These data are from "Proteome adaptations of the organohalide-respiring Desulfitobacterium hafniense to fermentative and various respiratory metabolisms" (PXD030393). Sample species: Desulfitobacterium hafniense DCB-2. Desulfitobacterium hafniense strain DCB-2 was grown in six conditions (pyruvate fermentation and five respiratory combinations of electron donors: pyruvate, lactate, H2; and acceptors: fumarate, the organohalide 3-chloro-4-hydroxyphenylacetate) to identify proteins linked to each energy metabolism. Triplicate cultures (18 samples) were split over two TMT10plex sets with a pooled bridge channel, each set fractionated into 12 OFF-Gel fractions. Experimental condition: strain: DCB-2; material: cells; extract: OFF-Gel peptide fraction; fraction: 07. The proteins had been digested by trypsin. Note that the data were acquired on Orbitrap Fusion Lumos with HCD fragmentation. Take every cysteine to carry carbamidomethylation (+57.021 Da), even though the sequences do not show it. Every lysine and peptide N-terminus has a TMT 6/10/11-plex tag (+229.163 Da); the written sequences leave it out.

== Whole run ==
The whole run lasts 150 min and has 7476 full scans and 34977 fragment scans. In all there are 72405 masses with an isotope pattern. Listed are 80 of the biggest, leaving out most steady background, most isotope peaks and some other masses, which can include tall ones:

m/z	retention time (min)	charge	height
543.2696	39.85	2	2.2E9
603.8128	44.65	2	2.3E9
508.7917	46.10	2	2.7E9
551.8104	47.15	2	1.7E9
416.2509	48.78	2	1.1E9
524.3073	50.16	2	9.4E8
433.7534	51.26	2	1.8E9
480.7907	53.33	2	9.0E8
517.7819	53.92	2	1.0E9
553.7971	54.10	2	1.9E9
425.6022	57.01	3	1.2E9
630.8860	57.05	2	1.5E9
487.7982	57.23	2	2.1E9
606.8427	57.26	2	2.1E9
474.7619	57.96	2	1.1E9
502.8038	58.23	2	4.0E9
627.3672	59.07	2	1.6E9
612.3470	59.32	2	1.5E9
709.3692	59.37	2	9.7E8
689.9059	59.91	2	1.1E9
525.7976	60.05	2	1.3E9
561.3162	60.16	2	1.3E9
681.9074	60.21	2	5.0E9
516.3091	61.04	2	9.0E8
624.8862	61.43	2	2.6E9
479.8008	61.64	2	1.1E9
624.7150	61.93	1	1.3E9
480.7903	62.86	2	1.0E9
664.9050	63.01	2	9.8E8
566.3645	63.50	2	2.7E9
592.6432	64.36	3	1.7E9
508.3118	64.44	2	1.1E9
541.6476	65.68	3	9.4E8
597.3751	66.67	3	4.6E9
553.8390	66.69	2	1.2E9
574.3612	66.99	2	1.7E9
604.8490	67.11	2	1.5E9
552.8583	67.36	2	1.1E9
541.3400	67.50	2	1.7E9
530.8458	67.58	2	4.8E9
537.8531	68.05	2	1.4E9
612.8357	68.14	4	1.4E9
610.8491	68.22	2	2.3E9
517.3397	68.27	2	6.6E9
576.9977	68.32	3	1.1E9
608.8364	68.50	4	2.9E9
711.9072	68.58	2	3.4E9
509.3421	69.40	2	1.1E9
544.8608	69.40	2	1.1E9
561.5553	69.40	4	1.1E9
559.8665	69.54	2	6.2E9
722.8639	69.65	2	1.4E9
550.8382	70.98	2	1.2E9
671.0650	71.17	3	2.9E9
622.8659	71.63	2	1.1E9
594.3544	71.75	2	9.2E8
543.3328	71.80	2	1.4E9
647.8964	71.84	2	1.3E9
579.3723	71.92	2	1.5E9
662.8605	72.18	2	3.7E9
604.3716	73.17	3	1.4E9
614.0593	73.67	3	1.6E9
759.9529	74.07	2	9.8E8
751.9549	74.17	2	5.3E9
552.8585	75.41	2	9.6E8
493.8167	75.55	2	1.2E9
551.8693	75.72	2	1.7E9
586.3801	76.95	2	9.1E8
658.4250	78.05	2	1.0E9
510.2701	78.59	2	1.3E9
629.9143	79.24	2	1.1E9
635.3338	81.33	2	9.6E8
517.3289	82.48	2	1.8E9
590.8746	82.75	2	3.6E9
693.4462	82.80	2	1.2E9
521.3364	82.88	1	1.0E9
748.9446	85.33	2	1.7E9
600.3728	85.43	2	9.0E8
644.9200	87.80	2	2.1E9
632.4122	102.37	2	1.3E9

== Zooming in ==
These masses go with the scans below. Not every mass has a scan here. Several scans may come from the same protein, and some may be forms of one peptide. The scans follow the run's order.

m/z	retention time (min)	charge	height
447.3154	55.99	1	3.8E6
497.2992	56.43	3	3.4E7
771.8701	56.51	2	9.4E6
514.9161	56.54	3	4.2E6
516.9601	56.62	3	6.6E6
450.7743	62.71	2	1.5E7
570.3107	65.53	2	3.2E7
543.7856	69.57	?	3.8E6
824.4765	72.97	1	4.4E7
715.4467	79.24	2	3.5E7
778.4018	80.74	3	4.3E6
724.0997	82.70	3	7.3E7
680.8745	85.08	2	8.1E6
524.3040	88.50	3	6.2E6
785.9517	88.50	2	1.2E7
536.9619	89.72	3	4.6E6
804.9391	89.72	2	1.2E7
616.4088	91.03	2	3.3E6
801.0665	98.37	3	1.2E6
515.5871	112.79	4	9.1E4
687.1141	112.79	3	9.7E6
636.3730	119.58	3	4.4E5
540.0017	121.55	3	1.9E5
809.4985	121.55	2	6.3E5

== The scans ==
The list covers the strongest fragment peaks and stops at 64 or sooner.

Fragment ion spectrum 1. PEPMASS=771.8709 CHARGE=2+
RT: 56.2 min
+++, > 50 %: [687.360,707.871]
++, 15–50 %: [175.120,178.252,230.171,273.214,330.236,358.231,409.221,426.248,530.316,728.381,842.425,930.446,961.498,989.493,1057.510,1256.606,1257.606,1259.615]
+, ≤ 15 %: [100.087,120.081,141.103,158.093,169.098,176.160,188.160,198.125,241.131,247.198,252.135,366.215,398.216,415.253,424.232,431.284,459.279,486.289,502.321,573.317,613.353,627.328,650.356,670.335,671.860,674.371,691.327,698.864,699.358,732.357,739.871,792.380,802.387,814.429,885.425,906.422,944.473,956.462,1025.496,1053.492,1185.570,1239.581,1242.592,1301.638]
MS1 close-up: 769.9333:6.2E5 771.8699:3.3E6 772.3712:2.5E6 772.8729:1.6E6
Candidate: QTAM(ox)DNFPAM(ox)R
Posterior probability: 0.99
Peak labels: 687.360 y6-CH4SO, 230.171 tag ion, 728.381 b5-CH4SO, 358.231 b1, 842.425 b6-CH4SO, 175.120 y1, 989.493 b7-CH4SO, 330.236 a1, 530.316 b3, 426.248 y4-CH4SO, 459.279 b2, 120.081 immonium F, 802.387 y7-CH4SO, 1025.496 a7, 739.871 precursor-CH4SO^2+, 431.284 a2, 906.422 b6, 613.353 b4-CH4SO, 573.317 y5-CH4SO, 502.321 a3, 158.093 y1-NH3, 1053.492 b7, 792.380 b5

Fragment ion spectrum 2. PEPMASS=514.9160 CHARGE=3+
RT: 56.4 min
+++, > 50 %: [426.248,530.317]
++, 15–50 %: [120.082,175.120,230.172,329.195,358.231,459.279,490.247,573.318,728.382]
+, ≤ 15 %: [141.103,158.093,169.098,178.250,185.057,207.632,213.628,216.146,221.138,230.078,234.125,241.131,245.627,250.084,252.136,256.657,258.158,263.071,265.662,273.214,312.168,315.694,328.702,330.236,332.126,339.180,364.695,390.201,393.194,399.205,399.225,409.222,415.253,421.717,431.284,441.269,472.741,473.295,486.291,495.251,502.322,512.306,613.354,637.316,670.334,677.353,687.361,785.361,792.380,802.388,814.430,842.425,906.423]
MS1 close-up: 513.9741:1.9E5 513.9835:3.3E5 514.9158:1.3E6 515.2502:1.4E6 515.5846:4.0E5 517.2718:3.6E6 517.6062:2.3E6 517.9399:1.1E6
Same neutral mass as scan 1, at another charge and at about the same time. Recurring here: that scan's b1, b2, b3, b5, b6 and y1.
Candidate: QTAM(ox)DNFPAM(ox)R
Posterior probability: 0.99
Peak labels: 426.248 y4-CH4SO, 530.317 b3, 459.279 b2, 490.247 y4, 120.082 immonium F, 358.231 b1, 230.172 tag ion, 329.195 y3-CH4SO, 175.120 y1, 728.382 b5-CH4SO, 573.318 y5-CH4SO, 792.380 b5, 842.425 b6-CH4SO, 502.322 a3, 393.194 y3, 441.269 b2-H2O, 677.353 b4, 906.423 b6, 245.627 y4^2+, 512.306 b3-H2O, 687.361 y6-CH4SO, 802.388 y7-CH4SO, 613.354 b4-CH4SO, 213.628 y4-CH4SO^2+, 431.284 a2, 169.098 PA internal, 263.071 M(ox)D internal, 330.236 a1, 158.093 y1-NH3, 637.316 y5, 258.158 y2-CH4SO, 230.078 DN internal, 141.103 PA-CO internal

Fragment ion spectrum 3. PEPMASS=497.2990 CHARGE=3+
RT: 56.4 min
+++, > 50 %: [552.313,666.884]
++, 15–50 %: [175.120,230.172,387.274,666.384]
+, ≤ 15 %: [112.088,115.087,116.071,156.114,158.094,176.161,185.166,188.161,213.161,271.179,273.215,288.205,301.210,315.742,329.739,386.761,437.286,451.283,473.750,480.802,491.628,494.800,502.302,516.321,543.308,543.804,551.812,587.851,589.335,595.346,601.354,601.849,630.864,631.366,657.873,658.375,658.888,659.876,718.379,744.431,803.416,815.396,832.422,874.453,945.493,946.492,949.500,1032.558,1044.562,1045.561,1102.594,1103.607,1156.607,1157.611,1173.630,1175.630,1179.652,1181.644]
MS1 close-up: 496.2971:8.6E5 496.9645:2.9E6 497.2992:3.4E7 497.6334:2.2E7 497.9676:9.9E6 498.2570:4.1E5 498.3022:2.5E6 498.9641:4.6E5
Candidate: AKNESDVLR
Posterior probability: 0.99
Peak labels: 552.313 b6^2+, 175.120 y1, 387.274 y3, 230.172 tag ion, 601.849 b7^2+, 589.335 y5, 158.094 y1-NH3, 271.179 y2-NH3, 451.283 b4^2+, 832.422 y7, 494.800 b5^2+, 386.761 b3^2+, 301.210 b1, 595.346 y8^2+, 273.215 a1, 718.379 y6, 288.205 y2, 329.739 b2^2+, 491.628 precursor-NH3^3+, 543.804 b6-NH3^2+, 185.166 VL-CO internal, 112.088 immonium R-NH3, 502.302 y4, 543.308 b6-H2O^2+, 815.396 y7-NH3, 213.161 VL internal, 601.354 KNE internal

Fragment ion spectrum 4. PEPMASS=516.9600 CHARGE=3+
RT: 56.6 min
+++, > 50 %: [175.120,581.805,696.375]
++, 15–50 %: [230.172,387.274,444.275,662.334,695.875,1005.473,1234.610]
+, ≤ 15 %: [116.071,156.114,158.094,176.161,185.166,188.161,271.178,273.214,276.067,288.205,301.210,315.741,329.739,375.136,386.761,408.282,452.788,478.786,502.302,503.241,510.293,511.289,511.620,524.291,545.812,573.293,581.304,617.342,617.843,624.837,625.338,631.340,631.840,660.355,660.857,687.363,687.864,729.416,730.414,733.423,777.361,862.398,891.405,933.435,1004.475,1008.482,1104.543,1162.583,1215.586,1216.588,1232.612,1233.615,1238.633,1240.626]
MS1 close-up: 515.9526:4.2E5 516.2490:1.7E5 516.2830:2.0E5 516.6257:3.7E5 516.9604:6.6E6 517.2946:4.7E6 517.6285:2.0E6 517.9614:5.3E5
Candidate: AKNDCDVLR
Posterior probability: 0.99
Peak labels: 581.805 b6^2+, 175.120 y1, 387.274 y3, 444.275 b4^2+, 230.172 tag ion, 662.334 y5, 631.840 b7^2+ isotope, 631.340 b7^2+, 158.094 y1-NH3, 271.178 y2-NH3, 891.405 y7, 524.291 b5^2+, 301.210 b1, 288.205 y2, 386.761 b3^2+, 511.620 precursor-NH3^3+ isotope, 273.214 a1, 329.739 b2^2+, 777.361 y6, 573.293 b6-NH3^2+, 276.067 DC internal, 624.837 y8^2+, 502.302 y4, 511.289 precursor-NH3^3+, 375.136 CDV internal

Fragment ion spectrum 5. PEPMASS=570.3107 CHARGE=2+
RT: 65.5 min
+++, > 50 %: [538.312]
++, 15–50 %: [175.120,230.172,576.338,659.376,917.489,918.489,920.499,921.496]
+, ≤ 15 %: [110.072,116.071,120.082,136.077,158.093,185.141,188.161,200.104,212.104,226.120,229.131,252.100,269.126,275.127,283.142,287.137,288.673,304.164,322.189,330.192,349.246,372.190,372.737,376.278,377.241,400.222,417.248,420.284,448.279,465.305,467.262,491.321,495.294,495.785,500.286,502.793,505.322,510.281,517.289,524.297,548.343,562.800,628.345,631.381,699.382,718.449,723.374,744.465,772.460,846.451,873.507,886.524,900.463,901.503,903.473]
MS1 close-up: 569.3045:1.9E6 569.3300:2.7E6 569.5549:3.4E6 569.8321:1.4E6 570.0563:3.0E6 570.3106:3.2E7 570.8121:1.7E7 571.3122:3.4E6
Candidate: FAQM(ox)IER
Posterior probability: 0.99
Peak labels: 538.312 precursor-CH4SO^2+, 175.120 y1, 576.338 b3, 659.376 b4-CH4SO, 230.172 tag ion, 448.279 b2, 349.246 a1, 377.241 b1, 699.382 y6-CH4SO, 548.343 a3, 772.460 b5-CH4SO, 901.503 b6-CH4SO, 287.137 y2-NH3, 158.093 y1-NH3, 723.374 b4, 417.248 y3, 500.286 y4-CH4SO, 304.164 y2, 420.284 a2, 628.345 y5-CH4SO, 400.222 y3-NH3, 120.082 immonium F

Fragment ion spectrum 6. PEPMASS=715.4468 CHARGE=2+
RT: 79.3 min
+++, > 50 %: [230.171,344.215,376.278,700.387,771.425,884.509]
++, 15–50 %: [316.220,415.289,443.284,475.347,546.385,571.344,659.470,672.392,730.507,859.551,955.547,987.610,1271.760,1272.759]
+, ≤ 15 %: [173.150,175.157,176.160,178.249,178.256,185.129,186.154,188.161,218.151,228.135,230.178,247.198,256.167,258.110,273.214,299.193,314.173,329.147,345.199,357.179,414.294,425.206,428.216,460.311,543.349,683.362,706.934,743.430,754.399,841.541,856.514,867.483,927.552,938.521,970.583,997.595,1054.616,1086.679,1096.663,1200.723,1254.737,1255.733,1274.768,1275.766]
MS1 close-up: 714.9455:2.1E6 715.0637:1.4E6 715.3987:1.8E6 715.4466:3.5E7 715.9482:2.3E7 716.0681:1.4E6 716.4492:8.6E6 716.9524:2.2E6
Candidate: NVQEALAVK
Posterior probability: 0.99
Peak labels: 230.171 tag ion, 344.215 b1, 771.425 b5, 700.387 b4, 376.278 y1, 884.509 b6, 955.547 b7, 443.284 b2, 571.344 b3, 546.385 y3, 415.289 a2, 475.347 y2, 316.220 a1, 730.507 y5, 672.392 a4, 659.470 y4, 987.610 y7, 859.551 y6, 1054.616 b8, 543.349 a3, 856.514 a6, 1086.679 y8, 706.934 precursor-NH3^2+, 743.430 a5, 683.362 b4-NH3, 329.147 QEA internal, 258.110 QE internal, 754.399 b5-NH3, 970.583 y7-NH3, 228.135 VQ internal, 867.483 b6-NH3, 938.521 b7-NH3, 357.179 VQE internal, 841.541 y6-H2O, 428.216 VQEA internal, 927.552 a7, 256.167 ALA internal, 185.129 AL internal, 314.173 EAL internal

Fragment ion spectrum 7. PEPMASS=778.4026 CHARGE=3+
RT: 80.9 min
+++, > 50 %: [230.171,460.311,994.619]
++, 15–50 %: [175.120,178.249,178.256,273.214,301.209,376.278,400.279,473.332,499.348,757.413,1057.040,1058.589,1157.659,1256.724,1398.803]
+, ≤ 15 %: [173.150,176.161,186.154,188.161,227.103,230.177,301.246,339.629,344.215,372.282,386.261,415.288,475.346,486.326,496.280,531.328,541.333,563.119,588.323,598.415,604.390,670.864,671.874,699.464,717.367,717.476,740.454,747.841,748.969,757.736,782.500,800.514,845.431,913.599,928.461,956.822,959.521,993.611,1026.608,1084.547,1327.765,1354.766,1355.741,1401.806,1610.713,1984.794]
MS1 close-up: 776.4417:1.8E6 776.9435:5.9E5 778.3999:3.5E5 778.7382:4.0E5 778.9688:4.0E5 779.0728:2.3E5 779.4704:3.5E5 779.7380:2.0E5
Candidate: no confident match
Part of the spectrum fits: AVVVTTPEVSAVR, charge 2, m/z 778.97; its peaks: 175.120 y1, 400.279 b2, 499.348 b3, 531.328 y5, 598.415 b4, 699.464 b5, 959.521 y9, 1026.608 b8, 1058.589 y10, 1157.659 y11, 1256.724 y12

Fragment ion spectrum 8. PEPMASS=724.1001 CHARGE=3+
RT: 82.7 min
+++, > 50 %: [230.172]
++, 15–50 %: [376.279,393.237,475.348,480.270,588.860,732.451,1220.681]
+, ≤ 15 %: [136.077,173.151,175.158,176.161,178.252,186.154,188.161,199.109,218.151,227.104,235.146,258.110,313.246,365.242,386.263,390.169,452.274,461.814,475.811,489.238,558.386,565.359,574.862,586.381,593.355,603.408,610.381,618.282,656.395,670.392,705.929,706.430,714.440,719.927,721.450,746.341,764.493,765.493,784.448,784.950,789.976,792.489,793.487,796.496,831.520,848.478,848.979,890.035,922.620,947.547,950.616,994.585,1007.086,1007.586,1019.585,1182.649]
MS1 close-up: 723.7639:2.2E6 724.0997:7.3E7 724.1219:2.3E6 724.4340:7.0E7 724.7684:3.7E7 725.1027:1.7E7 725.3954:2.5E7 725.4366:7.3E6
Candidate: YSLKPEYVEQVK
Posterior probability: 0.99
Peak labels: 230.172 tag ion, 376.279 y1, 480.270 b2, 588.860 b6^2+, 393.237 b1, 732.451 y4, 475.348 y2, 1220.681 y8, 475.811 b4^2+, 593.355 b3, 603.408 y3, 670.392 b7^2+, 365.242 a1, 227.104 PE internal, 390.169 PEY internal, 784.950 b9^2+ isotope, 950.616 b4, 565.359 a3, 831.520 y5, 784.448 b9^2+, 994.585 y6, 848.979 b10^2+ isotope, 452.274 a2, 586.381 y3-NH3, 719.927 b8^2+, 558.386 SLK internal, 136.077 immonium Y, 922.620 a4, 199.109 PE-CO internal, 848.478 b10^2+, 714.440 y4-H2O, 489.238 PEYV internal, 618.282 PEYVE internal, 746.341 PEYVEQ internal, 258.110 EQ internal

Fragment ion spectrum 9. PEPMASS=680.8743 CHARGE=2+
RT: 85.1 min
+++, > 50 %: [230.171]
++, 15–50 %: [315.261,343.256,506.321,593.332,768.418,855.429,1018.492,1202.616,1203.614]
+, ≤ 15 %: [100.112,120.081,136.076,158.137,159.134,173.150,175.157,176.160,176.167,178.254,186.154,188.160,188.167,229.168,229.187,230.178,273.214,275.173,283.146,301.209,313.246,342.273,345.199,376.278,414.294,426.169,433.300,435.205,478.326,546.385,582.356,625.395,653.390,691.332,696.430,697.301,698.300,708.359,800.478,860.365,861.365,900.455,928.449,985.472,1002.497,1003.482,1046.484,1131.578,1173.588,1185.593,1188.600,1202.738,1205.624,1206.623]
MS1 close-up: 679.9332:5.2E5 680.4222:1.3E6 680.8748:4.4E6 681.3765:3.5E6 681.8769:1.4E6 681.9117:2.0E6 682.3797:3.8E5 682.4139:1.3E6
Candidate: LYFDCGK
Posterior probability: 0.99
Peak labels: 230.171 tag ion, 343.256 b1, 593.332 y3, 315.261 a1, 768.418 b4, 1018.492 y6, 506.321 b2, 855.429 y5, 708.359 y4, 433.300 y2, 376.278 y1, 478.326 a2, 653.390 b3, 136.076 immonium Y, 900.455 a5, 625.395 a3, 928.449 b5, 985.472 b6, 120.081 immonium F, 426.169 YFD internal, 691.332 y4-NH3

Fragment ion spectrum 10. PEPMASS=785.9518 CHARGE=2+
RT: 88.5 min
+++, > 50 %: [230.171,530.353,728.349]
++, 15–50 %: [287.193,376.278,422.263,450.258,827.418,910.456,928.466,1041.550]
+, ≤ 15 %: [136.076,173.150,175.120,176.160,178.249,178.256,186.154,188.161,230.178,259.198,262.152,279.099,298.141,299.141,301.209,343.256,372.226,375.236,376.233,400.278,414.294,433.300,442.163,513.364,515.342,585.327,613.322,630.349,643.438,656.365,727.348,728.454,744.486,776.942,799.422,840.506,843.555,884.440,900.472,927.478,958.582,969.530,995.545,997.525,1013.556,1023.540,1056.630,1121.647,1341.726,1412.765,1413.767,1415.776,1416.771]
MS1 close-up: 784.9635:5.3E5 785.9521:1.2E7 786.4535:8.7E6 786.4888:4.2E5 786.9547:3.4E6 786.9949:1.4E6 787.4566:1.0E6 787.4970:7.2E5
Candidate: GYYDVTLPGK
Posterior probability: 0.99
Peak labels: 728.349 b4, 530.353 y3, 230.171 tag ion, 928.466 b6, 827.418 b5, 450.258 b2, 910.456 b6-H2O, 287.193 b1, 422.263 a2, 376.278 y1, 1041.550 b7, 643.438 y4, 613.322 b3, 585.327 a3, 744.486 y5, 900.472 a6, 1023.540 b7-H2O, 843.555 y6, 1013.556 a7, 433.300 y2, 136.076 immonium Y, 799.422 a5, 259.198 a1, 958.582 y7, 442.163 YYD internal, 279.099 YD internal, 1121.647 y8, 776.942 precursor-H2O^2+

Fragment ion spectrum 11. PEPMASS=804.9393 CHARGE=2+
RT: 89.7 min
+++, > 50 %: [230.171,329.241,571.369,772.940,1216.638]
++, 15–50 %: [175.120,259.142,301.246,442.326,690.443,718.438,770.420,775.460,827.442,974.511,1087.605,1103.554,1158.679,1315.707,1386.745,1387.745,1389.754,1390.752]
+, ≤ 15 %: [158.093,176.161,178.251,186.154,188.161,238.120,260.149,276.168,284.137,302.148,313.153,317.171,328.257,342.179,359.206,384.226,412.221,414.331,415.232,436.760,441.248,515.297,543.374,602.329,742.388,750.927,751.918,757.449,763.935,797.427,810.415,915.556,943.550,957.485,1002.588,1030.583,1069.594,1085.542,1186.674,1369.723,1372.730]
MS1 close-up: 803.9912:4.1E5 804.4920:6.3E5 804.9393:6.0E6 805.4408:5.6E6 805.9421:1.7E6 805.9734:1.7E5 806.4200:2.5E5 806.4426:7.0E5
Candidate: VLEFGPASGVM(ox)TR
Posterior probability: 0.99
Peak labels: 772.940 precursor-CH4SO^2+, 230.171 tag ion, 571.369 b3, 1216.638 y12-CH4SO, 329.241 b1, 301.246 a1, 974.511 y10-CH4SO, 775.460 b5, 442.326 b2, 827.442 y9-CH4SO, 1103.554 y11-CH4SO, 175.120 y1, 718.438 b4, 1158.679 a10, 259.142 y2-NH3, 1087.605 b9, 690.443 a4, 1315.707 b11-H2O, 770.420 y8-CH4SO, 543.374 a3, 276.168 y2, 943.550 b7, 1030.583 b8, 1186.674 b10, 915.556 a7, 158.093 y1-NH3, 414.331 a2, 602.329 y6-CH4SO, 757.449 b5-H2O, 515.297 y5-CH4SO, 1069.594 b9-H2O, 1002.588 a8, 313.153 GPAS internal, 412.221 PASGV internal, 359.206 y3-CH4SO

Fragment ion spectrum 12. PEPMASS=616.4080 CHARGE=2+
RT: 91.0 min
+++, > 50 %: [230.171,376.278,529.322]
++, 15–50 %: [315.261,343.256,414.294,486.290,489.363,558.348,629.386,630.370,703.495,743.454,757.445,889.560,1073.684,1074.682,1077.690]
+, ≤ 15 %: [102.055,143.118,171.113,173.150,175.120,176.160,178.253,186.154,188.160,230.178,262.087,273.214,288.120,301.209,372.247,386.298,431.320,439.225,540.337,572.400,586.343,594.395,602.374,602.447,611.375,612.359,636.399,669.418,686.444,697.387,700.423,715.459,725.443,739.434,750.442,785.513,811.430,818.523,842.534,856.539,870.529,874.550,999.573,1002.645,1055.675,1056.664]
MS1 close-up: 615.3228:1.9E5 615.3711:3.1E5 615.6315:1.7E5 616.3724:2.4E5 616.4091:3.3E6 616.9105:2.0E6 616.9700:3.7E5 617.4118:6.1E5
Candidate: LADTILK
Posterior probability: 0.99
Peak labels: 230.171 tag ion, 376.278 y1, 529.322 b3, 489.363 y2, 630.370 b4, 703.495 y4, 743.454 b5, 343.256 b1, 889.560 y6, 315.261 a1, 414.294 b2, 856.539 b6, 818.523 y5, 715.459 a5, 602.447 y3, 386.298 a2, 602.374 a4, 288.120 ADT internal, 612.359 b4-H2O, 725.443 b5-H2O

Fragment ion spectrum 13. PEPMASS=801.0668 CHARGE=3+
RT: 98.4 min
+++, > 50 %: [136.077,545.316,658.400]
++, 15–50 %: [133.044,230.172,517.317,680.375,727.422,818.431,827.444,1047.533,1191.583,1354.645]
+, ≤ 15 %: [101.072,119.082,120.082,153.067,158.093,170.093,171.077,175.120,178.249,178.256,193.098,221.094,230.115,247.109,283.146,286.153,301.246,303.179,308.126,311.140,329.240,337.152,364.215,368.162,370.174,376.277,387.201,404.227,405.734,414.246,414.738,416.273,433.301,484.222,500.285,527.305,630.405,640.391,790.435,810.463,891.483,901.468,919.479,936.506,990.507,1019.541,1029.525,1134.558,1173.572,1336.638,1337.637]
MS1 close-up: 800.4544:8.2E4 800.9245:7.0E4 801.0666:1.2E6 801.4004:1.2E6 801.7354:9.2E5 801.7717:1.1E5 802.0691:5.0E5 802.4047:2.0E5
Candidate: VSEICTQYGSGYFYLTQR
Posterior probability: 0.99
Peak labels: 545.316 b3, 658.400 b4, 136.077 immonium Y, 1047.533 b7, 1191.583 y10, 818.431 b5, 1354.645 b10, 133.044 immonium C(cam), 680.375 y5, 827.444 y6, 517.317 y4, 230.172 tag ion, 175.120 y1, 1134.558 y9, 416.273 b2, 329.240 b1, 404.227 y3, 919.479 b6, 790.435 a5, 230.115 TQ internal, 990.507 y7, 901.468 b6-H2O, 630.405 a4, 311.140 YF internal, 120.082 immonium F, 283.146 YF-CO internal, 303.179 y2, 891.483 a6, 301.246 a1, 527.305 b3-H2O, 1029.525 b7-H2O, 286.153 y2-NH3, 193.098 YG-CO internal, 1173.572 y10-H2O, 368.162 GYF internal, 1019.541 a7, 158.093 y1-NH3, 101.072 immonium Q, 308.126 YGS internal, 387.201 y3-NH3, 640.391 b4-H2O, 221.094 YG internal, 1337.637 b10-NH3, 1336.638 b10-H2O, 500.285 y4-NH3

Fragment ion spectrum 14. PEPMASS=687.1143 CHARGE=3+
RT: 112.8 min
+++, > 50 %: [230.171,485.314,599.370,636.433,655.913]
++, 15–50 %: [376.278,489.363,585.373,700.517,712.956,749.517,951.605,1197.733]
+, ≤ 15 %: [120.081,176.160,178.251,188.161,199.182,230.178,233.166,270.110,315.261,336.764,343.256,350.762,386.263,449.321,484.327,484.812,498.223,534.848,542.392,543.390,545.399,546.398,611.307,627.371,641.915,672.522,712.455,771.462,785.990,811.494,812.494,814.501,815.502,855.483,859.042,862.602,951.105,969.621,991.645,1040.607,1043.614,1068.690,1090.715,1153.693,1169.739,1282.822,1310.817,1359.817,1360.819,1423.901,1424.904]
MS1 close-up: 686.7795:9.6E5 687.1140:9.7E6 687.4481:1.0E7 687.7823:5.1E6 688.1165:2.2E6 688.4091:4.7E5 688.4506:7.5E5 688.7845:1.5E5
Candidate: IKPGDVELIFLK
Posterior probability: 0.99
Peak labels: 485.314 b5^2+, 599.370 b7^2+, 636.433 y3, 230.171 tag ion, 655.913 b8^2+, 376.278 y1, 489.363 y2, 749.517 y4, 951.605 b5-H2O, 700.517 b2, 712.956 b9^2+ isotope, 1197.733 b7, 712.455 b9^2+, 534.848 b6^2+, 350.762 b2^2+, 862.602 y5, 343.256 b1, 969.621 b5, 1090.715 y7, 1360.819 y10 isotope, 315.261 a1, 1359.817 y10, 1310.817 b8, 991.645 y6, 120.081 immonium F, 859.042 y11^2+, 627.371 KPGD internal, 270.110 PGD internal, 611.307 PGDVEL internal, 785.990 b10^2+, 1424.904 b9 isotope, 672.522 a2, 498.223 PGDVE internal, 1169.739 a7, 1068.690 b6, 1282.822 a8, 1423.901 b9

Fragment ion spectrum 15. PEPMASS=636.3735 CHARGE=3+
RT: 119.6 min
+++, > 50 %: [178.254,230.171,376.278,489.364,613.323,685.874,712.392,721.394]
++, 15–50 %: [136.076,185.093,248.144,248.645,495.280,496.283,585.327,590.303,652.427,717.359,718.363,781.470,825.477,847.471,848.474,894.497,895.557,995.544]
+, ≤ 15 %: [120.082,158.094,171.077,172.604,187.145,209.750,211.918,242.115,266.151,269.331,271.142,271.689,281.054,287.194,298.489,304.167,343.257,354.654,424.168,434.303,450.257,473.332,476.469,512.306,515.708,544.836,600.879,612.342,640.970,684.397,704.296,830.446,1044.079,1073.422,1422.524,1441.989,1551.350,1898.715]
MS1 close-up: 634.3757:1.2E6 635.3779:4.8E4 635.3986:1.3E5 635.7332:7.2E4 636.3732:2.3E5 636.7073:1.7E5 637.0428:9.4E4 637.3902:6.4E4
Candidate: GYYVLSTLEYLK
Posterior probability: 0.99
Peak labels: 712.392 b4, 613.323 b3, 376.278 y1, 489.364 y2, 230.171 tag ion, 781.470 y4, 652.427 y3, 136.076 immonium Y, 825.477 b5, 995.544 b7-H2O, 894.497 b6-H2O, 585.327 a3, 684.397 a4, 450.257 b2, 287.194 b1

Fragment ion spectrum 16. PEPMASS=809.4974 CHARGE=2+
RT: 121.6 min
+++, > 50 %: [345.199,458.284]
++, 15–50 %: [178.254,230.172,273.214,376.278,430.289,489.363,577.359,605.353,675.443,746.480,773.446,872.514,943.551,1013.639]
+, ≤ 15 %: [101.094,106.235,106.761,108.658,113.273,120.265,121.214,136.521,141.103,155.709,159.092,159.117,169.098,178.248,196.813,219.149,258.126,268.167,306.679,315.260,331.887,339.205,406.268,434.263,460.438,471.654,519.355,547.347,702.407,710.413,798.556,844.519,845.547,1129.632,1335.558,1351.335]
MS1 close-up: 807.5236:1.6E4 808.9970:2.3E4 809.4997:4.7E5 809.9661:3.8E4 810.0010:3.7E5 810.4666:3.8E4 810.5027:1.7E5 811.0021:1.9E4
Candidate: DIFPAVAWLK
Posterior probability: 0.99
Peak labels: 345.199 b1, 458.284 b2, 605.353 b3, 376.278 y1, 1013.639 y7, 430.289 a2, 230.172 tag ion, 773.446 b5, 489.363 y2, 746.480 y4, 675.443 y3, 943.551 b7, 577.359 a3, 872.514 b6, 339.205 PAVA internal, 702.407 b4, 169.098 PA internal, 268.167 PAV internal, 845.547 y5, 844.519 a6, 1129.632 b8, 159.092 immonium W, 258.126 AW internal, 141.103 PA-CO internal

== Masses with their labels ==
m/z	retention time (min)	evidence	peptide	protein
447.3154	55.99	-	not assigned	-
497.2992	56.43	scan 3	AKNESDVLR	Methyltransferase type 12 (B8FVR5)
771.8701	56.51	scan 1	QTAM(ox)DNFPAM(ox)R	Extracellular solute-binding protein family 3 (B8FT93)
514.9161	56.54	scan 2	QTAM(ox)DNFPAM(ox)R	Extracellular solute-binding protein family 3 (B8FT93)
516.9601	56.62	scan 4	AKNDCDVLR	Methyltransferase type 12 (B8FVR5)
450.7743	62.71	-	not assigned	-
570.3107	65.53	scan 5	FAQM(ox)IER	Nitrite and sulphite reductase 4Fe-4S region (B8FX45)
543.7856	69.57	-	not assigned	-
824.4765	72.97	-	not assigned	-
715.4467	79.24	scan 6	NVQEALAVK	Methyltransferase type 12 (B8FVR5)
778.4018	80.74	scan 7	not assigned	-
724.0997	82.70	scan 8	YSLKPEYVEQVK	Nitrite and sulphite reductase 4Fe-4S region (B8FX45)
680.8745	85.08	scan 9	LYFDCGK	Methyltransferase type 12 (B8FVR5)
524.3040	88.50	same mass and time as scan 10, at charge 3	GYYDVTLPGK	Nitrite and sulphite reductase 4Fe-4S region (B8FX45)
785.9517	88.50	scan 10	GYYDVTLPGK	Nitrite and sulphite reductase 4Fe-4S region (B8FX45)
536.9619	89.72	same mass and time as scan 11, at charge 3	VLEFGPASGVM(ox)TR	Methyltransferase type 12 (B8FVR5)
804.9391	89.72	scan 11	VLEFGPASGVM(ox)TR	Methyltransferase type 12 (B8FVR5)
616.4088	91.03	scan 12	LADTILK	DEAD/DEAH box helicase domain protein (B8FPB9)
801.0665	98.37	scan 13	VSEICTQYGSGYFYLTQR	Nitrite and sulphite reductase 4Fe-4S region (B8FX45)
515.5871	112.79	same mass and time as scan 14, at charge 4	IKPGDVELIFLK	Glyoxalase/bleomycin resistance protein/dioxygenase (B8G272)
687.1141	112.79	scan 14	IKPGDVELIFLK	Glyoxalase/bleomycin resistance protein/dioxygenase (B8G272)
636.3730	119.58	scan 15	GYYVLSTLEYLK	DegV family protein (B8FXC1)
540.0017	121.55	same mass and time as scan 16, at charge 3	DIFPAVAWLK	Glyoxalase/bleomycin resistance protein/dioxygenase (B8G272)
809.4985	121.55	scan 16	DIFPAVAWLK	Glyoxalase/bleomycin resistance protein/dioxygenase (B8G272)

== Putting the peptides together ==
- Scans 3, 4, 6, 9 and 11: 5 peptides of Methyltransferase type 12 (Dhaf_4464, B8FVR5). These scans cover residues 37-49, 260-266, 412-420, 441-449 and 490-498 of its 543 residues.
- Scans 5, 8, 10 and 13: 4 peptides of Nitrite and sulphite reductase 4Fe-4S region (Dhaf_0868, B8FX45). These scans cover residues 102-113, 164-181, 247-256 and 334-340 of its 352 residues.
- Scans 14 and 16: 2 peptides of Glyoxalase/bleomycin resistance protein/dioxygenase (Dhaf_1334, B8G272). These scans cover residues 39-50 and 81-90 of its 126 residues.